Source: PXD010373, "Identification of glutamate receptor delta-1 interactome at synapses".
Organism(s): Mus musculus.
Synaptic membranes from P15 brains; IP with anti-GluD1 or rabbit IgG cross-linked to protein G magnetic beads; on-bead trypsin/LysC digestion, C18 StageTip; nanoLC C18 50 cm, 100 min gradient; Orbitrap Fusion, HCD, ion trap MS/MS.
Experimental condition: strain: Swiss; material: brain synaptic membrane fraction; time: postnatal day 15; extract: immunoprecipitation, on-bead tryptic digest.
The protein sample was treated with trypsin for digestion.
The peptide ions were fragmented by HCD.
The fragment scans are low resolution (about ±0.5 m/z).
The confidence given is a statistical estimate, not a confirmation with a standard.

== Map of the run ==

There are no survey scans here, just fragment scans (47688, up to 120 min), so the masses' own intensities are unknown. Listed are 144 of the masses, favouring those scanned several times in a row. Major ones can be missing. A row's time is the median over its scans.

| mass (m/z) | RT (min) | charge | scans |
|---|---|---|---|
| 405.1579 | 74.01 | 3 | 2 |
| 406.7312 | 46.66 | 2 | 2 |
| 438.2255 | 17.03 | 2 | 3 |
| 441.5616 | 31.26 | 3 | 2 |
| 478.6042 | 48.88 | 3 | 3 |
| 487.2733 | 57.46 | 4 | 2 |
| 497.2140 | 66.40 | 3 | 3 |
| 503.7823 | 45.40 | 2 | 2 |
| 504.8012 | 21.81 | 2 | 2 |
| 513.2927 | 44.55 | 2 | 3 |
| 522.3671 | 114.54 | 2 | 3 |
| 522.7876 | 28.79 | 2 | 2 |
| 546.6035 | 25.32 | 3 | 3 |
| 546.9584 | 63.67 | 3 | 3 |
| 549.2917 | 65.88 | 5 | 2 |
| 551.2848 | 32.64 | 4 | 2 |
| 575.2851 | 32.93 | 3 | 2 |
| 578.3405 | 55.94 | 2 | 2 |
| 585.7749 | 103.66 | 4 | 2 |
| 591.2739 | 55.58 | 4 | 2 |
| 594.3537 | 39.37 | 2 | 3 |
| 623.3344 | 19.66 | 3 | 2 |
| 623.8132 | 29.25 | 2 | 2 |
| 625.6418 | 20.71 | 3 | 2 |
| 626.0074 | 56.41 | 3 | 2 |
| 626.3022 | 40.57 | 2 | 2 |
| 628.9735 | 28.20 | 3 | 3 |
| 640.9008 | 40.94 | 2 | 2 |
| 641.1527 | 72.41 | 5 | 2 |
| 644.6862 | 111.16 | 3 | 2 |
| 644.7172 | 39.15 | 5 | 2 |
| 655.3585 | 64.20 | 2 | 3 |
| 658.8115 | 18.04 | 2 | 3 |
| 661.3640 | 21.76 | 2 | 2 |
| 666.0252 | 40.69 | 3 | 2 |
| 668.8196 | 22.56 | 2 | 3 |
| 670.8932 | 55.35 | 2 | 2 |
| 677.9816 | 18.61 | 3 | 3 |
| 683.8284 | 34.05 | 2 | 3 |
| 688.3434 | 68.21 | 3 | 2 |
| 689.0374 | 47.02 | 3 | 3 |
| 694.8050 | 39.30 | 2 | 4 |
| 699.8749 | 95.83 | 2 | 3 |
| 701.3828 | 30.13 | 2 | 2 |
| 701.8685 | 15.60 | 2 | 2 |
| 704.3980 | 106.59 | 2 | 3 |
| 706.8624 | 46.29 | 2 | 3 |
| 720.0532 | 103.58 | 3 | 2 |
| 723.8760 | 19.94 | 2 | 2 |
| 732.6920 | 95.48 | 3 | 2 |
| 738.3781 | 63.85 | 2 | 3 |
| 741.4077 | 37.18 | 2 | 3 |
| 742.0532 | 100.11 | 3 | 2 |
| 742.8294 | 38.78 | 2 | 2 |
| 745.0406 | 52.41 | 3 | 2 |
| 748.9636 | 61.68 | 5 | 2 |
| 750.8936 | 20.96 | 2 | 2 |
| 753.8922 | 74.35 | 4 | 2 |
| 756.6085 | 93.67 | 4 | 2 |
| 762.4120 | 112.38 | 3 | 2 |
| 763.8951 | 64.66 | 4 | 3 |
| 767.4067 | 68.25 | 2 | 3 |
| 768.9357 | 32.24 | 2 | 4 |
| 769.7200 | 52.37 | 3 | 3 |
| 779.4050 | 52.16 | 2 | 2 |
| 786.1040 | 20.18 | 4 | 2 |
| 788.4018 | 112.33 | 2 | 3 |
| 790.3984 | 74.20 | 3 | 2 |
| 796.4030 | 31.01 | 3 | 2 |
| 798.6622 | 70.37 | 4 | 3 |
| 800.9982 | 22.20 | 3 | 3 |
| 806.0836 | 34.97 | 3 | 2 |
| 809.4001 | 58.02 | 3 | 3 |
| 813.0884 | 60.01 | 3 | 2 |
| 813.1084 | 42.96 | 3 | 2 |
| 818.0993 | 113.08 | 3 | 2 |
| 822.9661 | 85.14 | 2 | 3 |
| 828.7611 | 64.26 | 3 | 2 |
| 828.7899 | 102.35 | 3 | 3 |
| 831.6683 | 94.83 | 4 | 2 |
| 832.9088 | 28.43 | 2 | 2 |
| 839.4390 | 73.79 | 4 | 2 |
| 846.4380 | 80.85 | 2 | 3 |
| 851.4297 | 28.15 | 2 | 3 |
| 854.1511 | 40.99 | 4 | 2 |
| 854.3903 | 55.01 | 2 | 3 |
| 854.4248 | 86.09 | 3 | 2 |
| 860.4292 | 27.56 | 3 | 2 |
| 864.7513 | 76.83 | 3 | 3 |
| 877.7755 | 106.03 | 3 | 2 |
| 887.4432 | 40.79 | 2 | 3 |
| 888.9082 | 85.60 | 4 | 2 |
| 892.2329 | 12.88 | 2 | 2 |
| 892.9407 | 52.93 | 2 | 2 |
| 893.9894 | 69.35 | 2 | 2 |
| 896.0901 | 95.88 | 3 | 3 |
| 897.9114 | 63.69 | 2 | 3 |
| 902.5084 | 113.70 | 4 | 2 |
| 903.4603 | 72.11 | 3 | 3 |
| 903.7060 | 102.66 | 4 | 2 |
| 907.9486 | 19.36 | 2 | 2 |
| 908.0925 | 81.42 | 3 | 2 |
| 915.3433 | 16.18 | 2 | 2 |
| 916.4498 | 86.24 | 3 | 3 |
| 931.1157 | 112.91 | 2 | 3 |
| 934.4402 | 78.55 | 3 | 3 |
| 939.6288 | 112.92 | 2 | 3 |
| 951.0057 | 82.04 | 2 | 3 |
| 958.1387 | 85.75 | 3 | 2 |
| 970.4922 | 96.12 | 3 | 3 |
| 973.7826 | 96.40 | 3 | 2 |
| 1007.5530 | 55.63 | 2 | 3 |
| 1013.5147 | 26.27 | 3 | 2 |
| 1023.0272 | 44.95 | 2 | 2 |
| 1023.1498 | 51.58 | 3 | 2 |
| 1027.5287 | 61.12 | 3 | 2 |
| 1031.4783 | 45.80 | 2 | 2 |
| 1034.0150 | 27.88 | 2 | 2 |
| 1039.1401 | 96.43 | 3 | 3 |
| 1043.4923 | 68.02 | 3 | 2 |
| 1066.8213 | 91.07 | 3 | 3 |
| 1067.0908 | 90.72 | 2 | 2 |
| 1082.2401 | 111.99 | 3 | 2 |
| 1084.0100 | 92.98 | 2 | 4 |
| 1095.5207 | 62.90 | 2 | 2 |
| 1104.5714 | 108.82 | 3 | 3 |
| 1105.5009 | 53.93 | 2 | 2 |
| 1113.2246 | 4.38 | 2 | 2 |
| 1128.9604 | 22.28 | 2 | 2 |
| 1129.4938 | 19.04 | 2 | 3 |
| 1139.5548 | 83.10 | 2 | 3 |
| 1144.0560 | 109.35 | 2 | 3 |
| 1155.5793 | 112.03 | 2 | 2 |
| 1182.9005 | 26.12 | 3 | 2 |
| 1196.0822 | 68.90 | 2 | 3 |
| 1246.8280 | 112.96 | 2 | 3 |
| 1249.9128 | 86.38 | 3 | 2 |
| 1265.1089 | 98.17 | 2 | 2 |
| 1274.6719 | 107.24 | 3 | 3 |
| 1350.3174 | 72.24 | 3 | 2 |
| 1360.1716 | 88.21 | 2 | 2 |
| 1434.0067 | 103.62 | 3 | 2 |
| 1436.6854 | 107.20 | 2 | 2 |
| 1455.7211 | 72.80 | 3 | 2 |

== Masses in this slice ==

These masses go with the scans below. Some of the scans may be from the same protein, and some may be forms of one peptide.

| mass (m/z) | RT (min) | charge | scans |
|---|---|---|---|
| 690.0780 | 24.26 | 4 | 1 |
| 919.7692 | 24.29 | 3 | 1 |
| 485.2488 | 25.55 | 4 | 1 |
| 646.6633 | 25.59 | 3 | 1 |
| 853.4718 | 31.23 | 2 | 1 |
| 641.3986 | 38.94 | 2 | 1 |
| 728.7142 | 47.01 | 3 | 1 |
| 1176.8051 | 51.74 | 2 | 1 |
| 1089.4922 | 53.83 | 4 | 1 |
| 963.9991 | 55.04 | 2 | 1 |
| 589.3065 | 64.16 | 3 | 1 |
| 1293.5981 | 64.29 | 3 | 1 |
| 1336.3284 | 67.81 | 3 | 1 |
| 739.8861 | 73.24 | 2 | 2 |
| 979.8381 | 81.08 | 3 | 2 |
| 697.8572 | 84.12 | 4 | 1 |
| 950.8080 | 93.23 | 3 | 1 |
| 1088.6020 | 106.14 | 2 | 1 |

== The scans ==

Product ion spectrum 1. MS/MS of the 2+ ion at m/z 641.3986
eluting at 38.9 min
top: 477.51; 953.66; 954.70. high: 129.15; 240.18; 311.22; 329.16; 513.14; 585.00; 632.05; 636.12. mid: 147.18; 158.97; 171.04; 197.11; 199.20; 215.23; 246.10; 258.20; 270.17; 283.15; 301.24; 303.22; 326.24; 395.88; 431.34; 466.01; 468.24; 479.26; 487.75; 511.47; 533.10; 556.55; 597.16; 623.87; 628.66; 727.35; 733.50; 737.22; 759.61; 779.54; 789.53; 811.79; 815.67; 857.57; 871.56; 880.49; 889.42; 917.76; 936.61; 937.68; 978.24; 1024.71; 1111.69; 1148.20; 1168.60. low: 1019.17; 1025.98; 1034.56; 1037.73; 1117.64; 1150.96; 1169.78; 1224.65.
Interpreted peaks: y8++ 477.51, y8 953.66, y9++ 513.14, b4 329.16, parent-H2O++ 632.05, y1-H2O 129.15, b4-H2O 311.22, b3-H2O 240.18, y11++ 585.00, y1 147.18, y10++ 556.55, b3 258.20, y8-NH3 936.61, b2 171.04, b9 880.49, y2 303.22, a4 301.24, y11 1168.60, y10 1111.69, y9 1024.71, y11 M+1 1169.78, b11-H2O 1117.64
Assignment: LGSAPEVLLVRK [confident, 99%]
Source protein: Tripartite motif-containing protein 3 (Trim3, Q9R1R2)

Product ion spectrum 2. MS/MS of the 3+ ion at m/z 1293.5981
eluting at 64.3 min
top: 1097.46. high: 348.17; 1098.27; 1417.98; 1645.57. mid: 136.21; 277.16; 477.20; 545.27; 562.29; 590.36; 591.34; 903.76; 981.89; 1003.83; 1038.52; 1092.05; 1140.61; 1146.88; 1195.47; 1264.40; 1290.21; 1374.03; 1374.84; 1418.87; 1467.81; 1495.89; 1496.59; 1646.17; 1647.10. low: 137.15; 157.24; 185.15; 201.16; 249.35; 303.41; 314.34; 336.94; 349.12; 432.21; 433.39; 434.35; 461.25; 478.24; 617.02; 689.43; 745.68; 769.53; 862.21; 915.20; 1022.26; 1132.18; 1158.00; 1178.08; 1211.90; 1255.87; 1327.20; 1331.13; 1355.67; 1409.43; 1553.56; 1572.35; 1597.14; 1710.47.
Interpreted peaks: y31+++ 1097.46, b3 348.17, b31++ or y31++ 1645.57, y26++ 1417.98, y5 or b5 590.36, immonium Y 136.21, y28++ 1495.89, y25++ 1374.03, y21++ 1146.88, y6 689.43, y33+++ 1178.08, y3 432.21, y2 303.41, b4 461.25, y29++ 1553.56, b2 185.15
Assignment: ALYLEPSDGVSPTQETGEAQSQDDERSALDVASEQR [probable, 90%]
Source protein: Myotubularin-related protein 5 (Sbf1, Q6ZPE2)

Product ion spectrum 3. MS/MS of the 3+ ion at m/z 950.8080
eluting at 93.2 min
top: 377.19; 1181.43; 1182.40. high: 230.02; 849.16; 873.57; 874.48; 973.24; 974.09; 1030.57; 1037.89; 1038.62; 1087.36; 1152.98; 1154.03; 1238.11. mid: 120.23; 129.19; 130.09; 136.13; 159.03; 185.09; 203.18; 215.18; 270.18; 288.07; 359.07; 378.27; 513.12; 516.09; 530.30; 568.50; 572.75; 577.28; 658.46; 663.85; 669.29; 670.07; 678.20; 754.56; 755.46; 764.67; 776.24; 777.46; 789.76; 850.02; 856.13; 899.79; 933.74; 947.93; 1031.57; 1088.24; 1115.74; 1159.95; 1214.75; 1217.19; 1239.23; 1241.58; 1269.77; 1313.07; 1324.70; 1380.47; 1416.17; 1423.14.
Interpreted peaks: y20++ 1181.43, b3 377.19, y18++ 1087.36, y17++ or b18++ 1037.89, y16++ 973.24, y14++ 849.16, y21++ 1238.11, y7 873.57, y19++ 1152.98, b2 230.02, b3 M+1 378.27, y15++ 899.79, y6 776.24, b5-NH3 530.30, immonium W 159.03, b3-H2O 359.07, immonium F 120.23, b6 678.20
Assignment: NDFLGMVEFTPQTLQQKPPNGWFR [probable, 90%]
Source protein: RasGAP-activating-like protein 1 (Rasal1, Q9Z268)

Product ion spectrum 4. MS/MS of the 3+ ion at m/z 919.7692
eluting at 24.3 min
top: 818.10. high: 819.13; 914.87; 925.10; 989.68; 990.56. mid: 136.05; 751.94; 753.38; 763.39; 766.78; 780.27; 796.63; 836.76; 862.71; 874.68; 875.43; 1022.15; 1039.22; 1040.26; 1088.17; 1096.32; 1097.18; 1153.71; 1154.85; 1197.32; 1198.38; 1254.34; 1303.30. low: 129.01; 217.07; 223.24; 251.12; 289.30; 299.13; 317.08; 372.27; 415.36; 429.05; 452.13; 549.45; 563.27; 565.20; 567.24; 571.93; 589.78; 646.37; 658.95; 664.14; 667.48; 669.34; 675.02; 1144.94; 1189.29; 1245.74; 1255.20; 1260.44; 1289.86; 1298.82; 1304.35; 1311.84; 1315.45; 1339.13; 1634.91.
Interpreted peaks: y14++ 818.10, y17++ 989.68, y16++ 925.10, y18++ 1039.22, y20++ 1153.71, y15++ 874.68, y22++ 1254.34, immonium Y 136.05, y19++ 1096.32, y21++ 1197.32, b7-NH3 or y20-H2O+++ 763.39, y22+++ 836.76, y6 753.38, b7 780.27, b6-NH3 664.14, b2 251.12, a2 223.24, b5 567.24, b12-H2O++ 658.95, b4 452.13, y9++ 571.93, y3 372.27, y14 1634.91
Assignment: YSNSDNVETIPNSGHMEEPRKPQK [confident, 99%]
Source protein: Metabotropic glycine receptor (Gpr158, Q8C419)

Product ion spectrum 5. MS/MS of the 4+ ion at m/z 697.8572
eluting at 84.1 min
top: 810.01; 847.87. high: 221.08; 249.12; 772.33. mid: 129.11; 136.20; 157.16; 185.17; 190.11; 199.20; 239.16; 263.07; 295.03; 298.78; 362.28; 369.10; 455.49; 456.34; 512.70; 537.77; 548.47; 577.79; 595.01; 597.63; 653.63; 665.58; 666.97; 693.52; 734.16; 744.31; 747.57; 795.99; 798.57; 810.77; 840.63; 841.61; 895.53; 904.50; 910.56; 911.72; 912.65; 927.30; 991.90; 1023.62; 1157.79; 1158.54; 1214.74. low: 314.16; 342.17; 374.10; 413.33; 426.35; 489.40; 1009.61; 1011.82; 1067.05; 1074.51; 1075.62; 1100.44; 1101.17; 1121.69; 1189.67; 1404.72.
Interpreted peaks: y21+++ 847.87, y20+++ 810.01, a2 221.08, y19+++ 772.33, b2 249.12, y21-H2O+++ 841.61, y10++ 597.63, y19++ 1157.79, y6 747.57, parent-H2O++++ 693.52, b13++ 798.57, y11++ 653.63, immonium Y 136.20, y7 910.56, b3 362.28, y1-H2O 157.16, y8 1023.62, y4 489.40, y6++ 374.10
Assignment: TFLLDSDYERIELGLLYEEKGER [confident, 99%]
Source protein: Myotubularin-related protein 5 (Sbf1, Q6ZPE2)

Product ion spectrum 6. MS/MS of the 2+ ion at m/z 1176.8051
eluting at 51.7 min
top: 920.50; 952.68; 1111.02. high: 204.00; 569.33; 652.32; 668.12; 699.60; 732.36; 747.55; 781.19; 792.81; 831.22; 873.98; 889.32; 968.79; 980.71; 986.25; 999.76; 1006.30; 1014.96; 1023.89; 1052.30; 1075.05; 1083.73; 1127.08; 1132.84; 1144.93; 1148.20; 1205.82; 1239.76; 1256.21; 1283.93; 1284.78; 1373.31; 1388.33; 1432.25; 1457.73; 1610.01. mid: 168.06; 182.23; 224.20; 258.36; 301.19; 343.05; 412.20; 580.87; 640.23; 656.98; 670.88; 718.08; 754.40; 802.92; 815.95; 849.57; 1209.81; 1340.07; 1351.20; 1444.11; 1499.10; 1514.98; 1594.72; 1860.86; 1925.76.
Interpreted peaks: no assignments
Assignment: none found

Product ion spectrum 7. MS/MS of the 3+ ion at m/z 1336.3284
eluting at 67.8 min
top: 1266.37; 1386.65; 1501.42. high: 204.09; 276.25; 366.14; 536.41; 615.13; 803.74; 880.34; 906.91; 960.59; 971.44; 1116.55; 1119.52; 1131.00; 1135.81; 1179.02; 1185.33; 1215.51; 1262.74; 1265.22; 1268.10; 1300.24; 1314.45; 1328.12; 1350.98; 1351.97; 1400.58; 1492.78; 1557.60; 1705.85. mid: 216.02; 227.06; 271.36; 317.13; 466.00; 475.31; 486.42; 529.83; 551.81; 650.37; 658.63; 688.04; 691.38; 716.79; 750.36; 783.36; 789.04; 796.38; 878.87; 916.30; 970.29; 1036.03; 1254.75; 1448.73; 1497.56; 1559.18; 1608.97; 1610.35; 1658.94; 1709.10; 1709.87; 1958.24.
Interpreted peaks: y28++ 1501.42, y26++ 1386.65, y25++ 1350.98, y9 1116.55, y29++ 1557.60, y2 276.25, y21++ 1179.02, y23++ 1265.22, y31++ 1658.94, b2 216.02, b3 317.13, y18++ 1036.03, b7 691.38
Assignment: TNTSSVTTTITQATATANTANTENSPQALHN[Deamidated]SQFLLTR [unlikely, 30%]; alternatively TNTSSVTTTITQATATANTANTENSPQALHNSQ[Deamidated]FLLTR [unlikely, 20%]; alternatively TNTSSVTTTITQATATANTANTENSPQ[Deamidated]ALHNSQFLLTR [unlikely, 5%]
The fragments leave the site open.
Source protein: E3 ubiquitin-protein ligase KCMF1 (Kcmf1, Q80UY2), if the peptide is right

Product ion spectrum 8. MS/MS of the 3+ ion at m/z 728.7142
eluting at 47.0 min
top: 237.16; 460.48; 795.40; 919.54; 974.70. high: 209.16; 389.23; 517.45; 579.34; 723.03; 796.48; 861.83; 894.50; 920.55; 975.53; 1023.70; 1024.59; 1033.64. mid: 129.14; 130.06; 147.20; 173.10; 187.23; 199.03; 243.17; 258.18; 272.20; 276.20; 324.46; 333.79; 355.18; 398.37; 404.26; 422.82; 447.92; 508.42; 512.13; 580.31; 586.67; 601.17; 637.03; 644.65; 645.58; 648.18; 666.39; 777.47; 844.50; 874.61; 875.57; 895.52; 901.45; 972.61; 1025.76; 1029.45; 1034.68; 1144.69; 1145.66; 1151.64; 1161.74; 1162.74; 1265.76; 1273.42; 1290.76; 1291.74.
Interpreted peaks: y18++ 974.70, y8 919.54, b2 237.16, b8 795.40, y8++ 460.48, a2 209.16, b9 894.50, parent-H2O+++ 723.03, y9 1033.64, y4 517.45, y8 M+1 920.55, b8 M+1 796.48, b6 579.34, b8-H2O 777.47, y9 M+1 1034.68, b9++ 447.92, y2 276.20, y11 1290.76, y1-H2O 129.14, b9 M+1 895.52, b8++ 398.37, y1 147.20, y10 1161.74, y3 404.26, y2-H2O 258.18, b7 666.39, b5 508.42, y16++ 874.61, y11-H2O++ or b18+++ 637.03, y10-NH3 1144.69, b12 1265.76, b11 1151.64, y11 M+1 1291.74, b6 M+1 580.31, y10-NH3 M+1 1145.66, y10 M+1 1162.74, b7++ 333.79
Assignment: HVSIAASEVEQNPASFLKEK [confident, 99%]
Source protein: Metabotropic glycine receptor (Gpr158, Q8C419)

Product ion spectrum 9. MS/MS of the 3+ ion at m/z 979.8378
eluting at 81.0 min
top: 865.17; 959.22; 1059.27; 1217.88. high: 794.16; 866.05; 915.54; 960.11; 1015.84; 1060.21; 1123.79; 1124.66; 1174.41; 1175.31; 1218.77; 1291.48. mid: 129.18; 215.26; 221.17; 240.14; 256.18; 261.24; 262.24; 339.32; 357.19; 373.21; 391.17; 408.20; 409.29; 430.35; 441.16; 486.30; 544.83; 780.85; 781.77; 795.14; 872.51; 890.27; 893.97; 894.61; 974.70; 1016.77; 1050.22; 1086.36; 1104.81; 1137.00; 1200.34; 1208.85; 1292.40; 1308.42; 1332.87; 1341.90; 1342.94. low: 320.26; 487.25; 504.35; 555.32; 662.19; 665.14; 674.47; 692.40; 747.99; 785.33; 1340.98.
Interpreted peaks: y17++ 959.22, y19++ 1059.27, y22++ 1217.88, y15++ 865.17, y21++ 1174.41, y16++ 915.54, y18++ 1015.84, y20++ 1123.79, y23++ 1291.48, y24++ 1341.90, b5-H2O 486.30, y3-H2O 373.21, y2 262.24, b4 357.19, b3 256.18, y19-H2O++ 1050.22, y22-H2O++ 1208.85, y3 391.17, y24-H2O++ 1332.87, y13++ 780.85, y14+++ 544.83, b5-H2O M+1 487.25, b5 504.35, b7 692.40, b7-H2O 674.47
Assignment: AAITFSTESLSTPAPQVFLQATREESR [confident, 99%]
Source protein: Metabotropic glycine receptor (Gpr158, Q8C419)

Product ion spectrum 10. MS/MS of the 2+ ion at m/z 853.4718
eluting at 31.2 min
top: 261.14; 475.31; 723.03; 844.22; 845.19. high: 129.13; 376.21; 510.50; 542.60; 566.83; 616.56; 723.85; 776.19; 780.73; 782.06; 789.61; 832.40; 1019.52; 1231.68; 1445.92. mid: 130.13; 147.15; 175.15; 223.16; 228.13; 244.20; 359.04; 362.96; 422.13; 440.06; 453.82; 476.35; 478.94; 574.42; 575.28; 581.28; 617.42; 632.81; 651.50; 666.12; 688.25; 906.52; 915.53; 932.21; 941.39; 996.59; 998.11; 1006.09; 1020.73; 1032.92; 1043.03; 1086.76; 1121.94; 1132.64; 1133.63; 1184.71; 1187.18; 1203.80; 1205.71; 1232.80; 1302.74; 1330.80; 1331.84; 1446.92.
Interpreted peaks: parent-H2O++ 844.22, y2 261.14, y4 475.31, b15++ 780.73, y3 376.21, b14 1445.92, b11++ 566.83, b12++ 616.56, b10 1019.52, a2 129.13, b10++ 510.50, b12 1231.68, b13++ 666.12, y5 574.42, y11++ 632.81, b12 M+1 1232.80, b9 906.52, b13 1330.80, b6-NH3 581.28, b14 M+1 1446.92, b13 M+1 1331.84, y2-NH3 244.20, b9++ 453.82, y4 M+1 476.35, b3 228.13, a13 1302.74, b11 1132.64, y1 147.15
Assignment: GVAVDRNGHIIVVDNK [confident, 99%]
Source protein: Tripartite motif-containing protein 3 (Trim3, Q9R1R2)

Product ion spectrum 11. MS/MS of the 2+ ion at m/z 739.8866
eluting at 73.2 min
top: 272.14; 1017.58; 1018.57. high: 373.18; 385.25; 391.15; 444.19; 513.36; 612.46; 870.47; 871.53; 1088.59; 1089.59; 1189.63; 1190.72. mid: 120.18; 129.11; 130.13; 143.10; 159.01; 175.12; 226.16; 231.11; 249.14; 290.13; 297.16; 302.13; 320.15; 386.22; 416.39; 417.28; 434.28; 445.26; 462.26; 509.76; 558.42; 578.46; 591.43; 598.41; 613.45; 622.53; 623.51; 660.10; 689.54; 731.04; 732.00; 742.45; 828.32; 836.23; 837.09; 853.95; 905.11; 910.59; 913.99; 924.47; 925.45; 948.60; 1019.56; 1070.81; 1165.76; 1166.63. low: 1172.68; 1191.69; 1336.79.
Interpreted peaks: y8 1017.58, y8 M+1 1018.57, y2 272.14, y9 1088.59, y7 870.47, y9 M+1 1089.59, b5-H2O 444.19, y3 385.25, y10 1189.63, b4-H2O 373.18, y10 M+1 1190.72, y4 513.36, y7 M+1 871.53, b4 391.15, y5 612.46, immonium F 120.18, y1 175.12, parent-H2O++ 731.04, b3 290.13, b5 462.26, b5-H2O M+1 445.26, y3 M+1 386.22, a5 434.28, y5 M+1 613.45, b2 143.10, y8++ 509.76, y10-NH3 1172.68, y11 1336.79
Assignment: AAFTAFEEVQLPR [confident, 99%]
Source protein: Coiled-coil domain-containing protein 124 (Ccdc124, Q9D8X2)

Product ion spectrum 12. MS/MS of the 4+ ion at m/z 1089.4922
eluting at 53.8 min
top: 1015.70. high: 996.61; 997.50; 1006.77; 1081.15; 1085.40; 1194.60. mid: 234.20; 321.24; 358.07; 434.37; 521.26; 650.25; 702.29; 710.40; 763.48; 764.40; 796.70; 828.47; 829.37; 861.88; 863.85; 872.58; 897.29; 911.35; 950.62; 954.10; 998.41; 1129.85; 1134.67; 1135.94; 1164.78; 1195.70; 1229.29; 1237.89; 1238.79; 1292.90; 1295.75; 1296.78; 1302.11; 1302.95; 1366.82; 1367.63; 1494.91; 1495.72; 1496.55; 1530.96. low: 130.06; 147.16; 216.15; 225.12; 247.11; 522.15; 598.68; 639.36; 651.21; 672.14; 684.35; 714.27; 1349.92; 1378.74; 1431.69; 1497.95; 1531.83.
Interpreted peaks: b18++ 1015.70, b26+++ 997.50, y11 1194.60, b18-H2O++ 1006.77, parent-H2O++++ 1085.40, y3 321.24, b24+++ 911.35, b25+++ 954.10, y5 521.26, y12 1295.75, y13 1366.82, b31+++ 1164.78, b7 or b14++ 828.47, y11 M+1 1195.70, b20++ 1129.85, y2 234.20, y12 M+1 1296.78, y6 650.25, y7 763.48, b30+++ 1135.94, b22++ 1237.89, b23-H2O++ 1292.90, y4 434.37, y14 1495.72, y13 M+1 1367.63, y14 M+1 1496.55, b27++ 1530.96, b12++ 714.27, b2 225.12, y5 M+1 522.15, y6 M+1 651.21, y1-NH3 130.06, y1 147.16, y2-H2O 216.15
Assignment: SHSTYDHVRDQTVESSSLPMESQEEEATENSTLESLSSK [confident, 98%]
Source protein: Metabotropic glycine receptor (Gpr158, Q8C419)

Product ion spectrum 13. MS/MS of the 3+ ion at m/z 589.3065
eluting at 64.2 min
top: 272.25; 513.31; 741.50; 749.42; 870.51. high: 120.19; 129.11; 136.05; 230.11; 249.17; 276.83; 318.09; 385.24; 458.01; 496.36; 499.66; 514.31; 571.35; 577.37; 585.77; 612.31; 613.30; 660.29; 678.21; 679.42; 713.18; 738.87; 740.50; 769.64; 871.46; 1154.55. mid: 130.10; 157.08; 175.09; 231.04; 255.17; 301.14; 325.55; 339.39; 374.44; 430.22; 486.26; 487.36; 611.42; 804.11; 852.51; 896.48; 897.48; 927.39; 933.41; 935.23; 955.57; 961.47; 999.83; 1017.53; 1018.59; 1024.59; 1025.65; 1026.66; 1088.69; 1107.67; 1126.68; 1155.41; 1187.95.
Against scan 11, the neutral mass is about 287.14 Da heavier. The peaks in common include scan 11's y1, y2, y3, y4, y5, y7, y8 and y9. Shifted by that mass: scan 11's b2 to 430.22 (b4 here), b3 to 577.37 (b5 here), b5 to 749.42 (b7 here).
Interpreted peaks: y2 272.25, b7 749.42, y6 741.50, y4 513.31, y7 870.51, y3 385.24, y5 612.31, y4 M+1 514.31, b10 1154.55, y4-NH3 496.36, b5 577.37, immonium F 120.19, b13-H2O++ 738.87, y7 M+1 871.46, y1-H2O 157.08, b4 430.22, y1 175.09, b8 896.48, y2-NH3 255.17, b9 1025.65, y7-H2O 852.51, y8 1017.53, b10 M+1 1155.41, y9 1088.69
Assignment: MRAAFTAFEEVQLPR [confident, 99%]
Source protein: Coiled-coil domain-containing protein 124 (Ccdc124, Q9D8X2)

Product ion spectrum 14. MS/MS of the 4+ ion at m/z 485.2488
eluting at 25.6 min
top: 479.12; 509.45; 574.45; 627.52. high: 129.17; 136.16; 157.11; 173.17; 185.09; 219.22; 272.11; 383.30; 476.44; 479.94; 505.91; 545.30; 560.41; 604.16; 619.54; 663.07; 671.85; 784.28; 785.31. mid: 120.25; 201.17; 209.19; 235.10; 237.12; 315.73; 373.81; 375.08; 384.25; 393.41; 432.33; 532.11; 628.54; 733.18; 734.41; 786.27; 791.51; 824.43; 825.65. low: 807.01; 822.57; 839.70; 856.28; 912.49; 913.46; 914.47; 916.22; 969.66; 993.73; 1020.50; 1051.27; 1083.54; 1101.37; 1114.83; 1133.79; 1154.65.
Interpreted peaks: b11++ 574.45, b4++ 173.17, b7 785.31, b11+++ 383.30, b2 or y1-H2O 129.17, y16+++ 604.16, y5 545.30, b10++ 505.91, immonium F 120.25, b12+++ 432.33, b14++ 733.18, y14+++ 532.11, y3 375.08, b7++ 393.41, y7 791.51, b7 M+1 786.27, b9 913.46, b16++ 839.70, b8 856.28, b9 M+1 914.47
Assignment: GATDRHFAGPHFVAVNNK [confident, 99%]
Source protein: Tripartite motif-containing protein 3 (Trim3, Q9R1R2)

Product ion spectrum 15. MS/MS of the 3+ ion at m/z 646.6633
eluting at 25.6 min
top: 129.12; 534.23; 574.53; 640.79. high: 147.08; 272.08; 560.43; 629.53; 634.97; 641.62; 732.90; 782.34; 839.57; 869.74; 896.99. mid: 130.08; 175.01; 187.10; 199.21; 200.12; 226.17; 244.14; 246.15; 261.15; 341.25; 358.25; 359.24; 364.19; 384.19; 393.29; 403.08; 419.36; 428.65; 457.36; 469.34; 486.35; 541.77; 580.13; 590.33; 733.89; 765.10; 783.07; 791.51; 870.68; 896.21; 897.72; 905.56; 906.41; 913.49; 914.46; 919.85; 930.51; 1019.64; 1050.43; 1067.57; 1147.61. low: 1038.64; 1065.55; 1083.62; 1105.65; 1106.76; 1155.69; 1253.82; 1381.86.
Same neutral mass as scan 14, at another charge and at about the same time. The peaks in common include scan 14's b7++, b9, b11++, b14++, b16++ and y7.
Interpreted peaks: b2 129.12, parent-H2O+++ 640.79, b11++ 574.53, b16+++ 560.43, b16++ 839.57, b14++ 732.90, b15++ 782.34, y1 147.08, y10++ 541.77, y7 791.51, b9++ 457.36, y16++ 905.56, y2 261.15, y3-NH3 358.25, b9 913.49, y2-NH3 244.14, b7++ 393.29, b11 1147.61, y10-NH3 1065.55
Assignment: GATDRHFAGPHFVAVNNK [confident, 99%]
Source protein: Tripartite motif-containing protein 3 (Trim3, Q9R1R2)

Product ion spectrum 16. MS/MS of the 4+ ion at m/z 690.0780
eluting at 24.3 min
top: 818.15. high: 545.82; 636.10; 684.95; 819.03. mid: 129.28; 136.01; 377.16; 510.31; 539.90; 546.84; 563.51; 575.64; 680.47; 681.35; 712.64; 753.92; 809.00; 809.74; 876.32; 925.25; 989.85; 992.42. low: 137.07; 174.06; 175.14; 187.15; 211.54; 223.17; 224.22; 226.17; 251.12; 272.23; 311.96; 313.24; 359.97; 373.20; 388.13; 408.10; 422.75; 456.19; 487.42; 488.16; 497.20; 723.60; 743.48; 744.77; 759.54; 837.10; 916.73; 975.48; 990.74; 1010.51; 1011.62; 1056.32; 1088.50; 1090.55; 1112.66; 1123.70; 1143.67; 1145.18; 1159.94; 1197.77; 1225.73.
Same neutral mass as scan 4, at another charge and at about the same time. Shared peaks include that scan's b2, y14++, y16++ and y17++.
Interpreted peaks: y14++ 818.15, y14+++ 545.82, y17++ 989.85, b6 681.35, immonium Y 136.01, y16++ 925.25, y12++ 712.64, b9-H2O 992.42, a2 223.17, y8 1011.62, b9 1010.51, b2 251.12
Assignment: YSNSDNVETIPNSGHMEEPRKPQK [probable, 90%]
Source protein: Metabotropic glycine receptor (Gpr158, Q8C419)

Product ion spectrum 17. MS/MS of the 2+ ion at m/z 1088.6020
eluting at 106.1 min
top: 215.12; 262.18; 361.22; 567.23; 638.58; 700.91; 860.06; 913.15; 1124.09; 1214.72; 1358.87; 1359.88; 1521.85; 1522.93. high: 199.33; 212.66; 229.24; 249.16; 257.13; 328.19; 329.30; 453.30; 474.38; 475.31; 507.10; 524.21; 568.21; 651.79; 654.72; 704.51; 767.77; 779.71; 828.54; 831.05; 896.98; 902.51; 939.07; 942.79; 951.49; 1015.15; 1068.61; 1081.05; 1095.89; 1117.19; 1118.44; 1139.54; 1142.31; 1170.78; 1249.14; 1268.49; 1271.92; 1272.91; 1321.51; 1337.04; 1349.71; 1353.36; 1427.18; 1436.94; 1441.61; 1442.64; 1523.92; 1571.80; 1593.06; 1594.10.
Interpreted peaks: y14 M+1 1522.93, y2 262.18, y14 1521.85, y13 1358.87, y13 M+1 1359.88, b2 215.12, y3 361.22, y11 1214.72, y15 M+1 1594.10, b16-H2O 1571.80, y15 1593.06, y12 1271.92, y4 474.38, b3 328.19
Assignment: TLLANAAYSGSLDVVNLLVSR [confident, 99%]
Source protein: Ankyrin repeat domain 50 (Ankrd50, F7BE84)

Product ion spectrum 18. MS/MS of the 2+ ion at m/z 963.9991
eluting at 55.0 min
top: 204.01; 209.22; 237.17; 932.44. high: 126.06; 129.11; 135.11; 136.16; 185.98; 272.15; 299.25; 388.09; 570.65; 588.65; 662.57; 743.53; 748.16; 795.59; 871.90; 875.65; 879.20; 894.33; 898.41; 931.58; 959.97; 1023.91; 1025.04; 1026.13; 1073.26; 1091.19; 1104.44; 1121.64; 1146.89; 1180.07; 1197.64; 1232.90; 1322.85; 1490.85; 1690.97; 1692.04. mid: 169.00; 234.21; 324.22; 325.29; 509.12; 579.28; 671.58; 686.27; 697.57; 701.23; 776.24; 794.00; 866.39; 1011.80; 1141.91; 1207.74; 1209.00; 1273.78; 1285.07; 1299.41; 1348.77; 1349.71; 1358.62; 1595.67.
Compared with scan 8, the neutral mass is about 257.14 Da lighter. Recurring here: that scan's b2, b6 and b8. Shifted by that mass: that scan's y8 to 662.57 (y6 here).
Interpreted peaks: b2 237.17, a2 209.22, y16 1690.97, b8 795.59, y6 662.57, y1-H2O 129.11, y16 M+1 1692.04, y14 1490.85, b3 324.22, b6 579.28, y12 1348.77
Assignment: HVSIAASEVEQNPASFLK [confident, 99%]
Source protein: Metabotropic glycine receptor (Gpr158, Q8C419)

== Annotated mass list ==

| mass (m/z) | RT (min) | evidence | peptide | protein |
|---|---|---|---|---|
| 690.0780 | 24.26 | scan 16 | YSNSDNVETIPNSGHMEEPRKPQK | Gpr158 |
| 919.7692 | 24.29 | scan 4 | YSNSDNVETIPNSGHMEEPRKPQK | Gpr158 |
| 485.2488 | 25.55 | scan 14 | GATDRHFAGPHFVAVNNK | Trim3 |
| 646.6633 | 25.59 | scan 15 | GATDRHFAGPHFVAVNNK | Trim3 |
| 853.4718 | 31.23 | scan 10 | GVAVDRNGHIIVVDNK | Trim3 |
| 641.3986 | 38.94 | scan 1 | LGSAPEVLLVRK | Trim3 |
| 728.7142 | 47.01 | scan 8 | HVSIAASEVEQNPASFLKEK | Gpr158 |
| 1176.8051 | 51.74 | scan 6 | unknown | - |
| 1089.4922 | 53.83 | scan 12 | SHSTYDHVRDQTVESSSLPMESQEEEATENSTLESLSSK | Gpr158 |
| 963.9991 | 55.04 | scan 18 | HVSIAASEVEQNPASFLK | Gpr158 |
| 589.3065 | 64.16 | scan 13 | MRAAFTAFEEVQLPR | Ccdc124 |
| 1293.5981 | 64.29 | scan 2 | ALYLEPSDGVSPTQETGEAQSQDDERSALDVASEQR | Sbf1 |
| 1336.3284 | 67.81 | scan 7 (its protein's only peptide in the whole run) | TNTSSVTTTITQATATANTANTENSPQALHN[Deamidated]SQFLLTR (only a guess) | Kcmf1, if the peptide is right (rests on one peptide) |
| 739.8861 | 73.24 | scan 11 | AAFTAFEEVQLPR | Ccdc124 |
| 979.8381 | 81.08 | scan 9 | AAITFSTESLSTPAPQVFLQATREESR | Gpr158 |
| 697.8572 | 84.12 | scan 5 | TFLLDSDYERIELGLLYEEKGER | Sbf1 |
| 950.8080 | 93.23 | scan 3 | NDFLGMVEFTPQTLQQKPPNGWFR | Rasal1 |
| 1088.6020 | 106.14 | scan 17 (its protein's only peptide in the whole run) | TLLANAAYSGSLDVVNLLVSR | Ankrd50 (rests on one peptide) |

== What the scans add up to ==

- Scans 1, 10, 14 and 15: 3 peptides of Tripartite motif-containing protein 3 (Trim3, Q9R1R2). These scans cover residues 261-272, 580-595 and 616-633 of its 744 residues.
- Scans 2 and 5: 2 peptides of Myotubularin-related protein 5 (Sbf1, Q6ZPE2). These scans cover residues 696-731 and 1522-1544 of its 1867 residues.
- Scans 4, 8, 9, 12, 16 and 18: 5 peptides of Metabotropic glycine receptor (Gpr158, Q8C419). These scans cover residues 174-200, 817-855, 943-966 and 1022-1041 of its 1200 residues.
- Scans 11 and 13: 2 peptides of Coiled-coil domain-containing protein 124 (Ccdc124, Q9D8X2). These scans cover residues 163-177 of its 217 residues.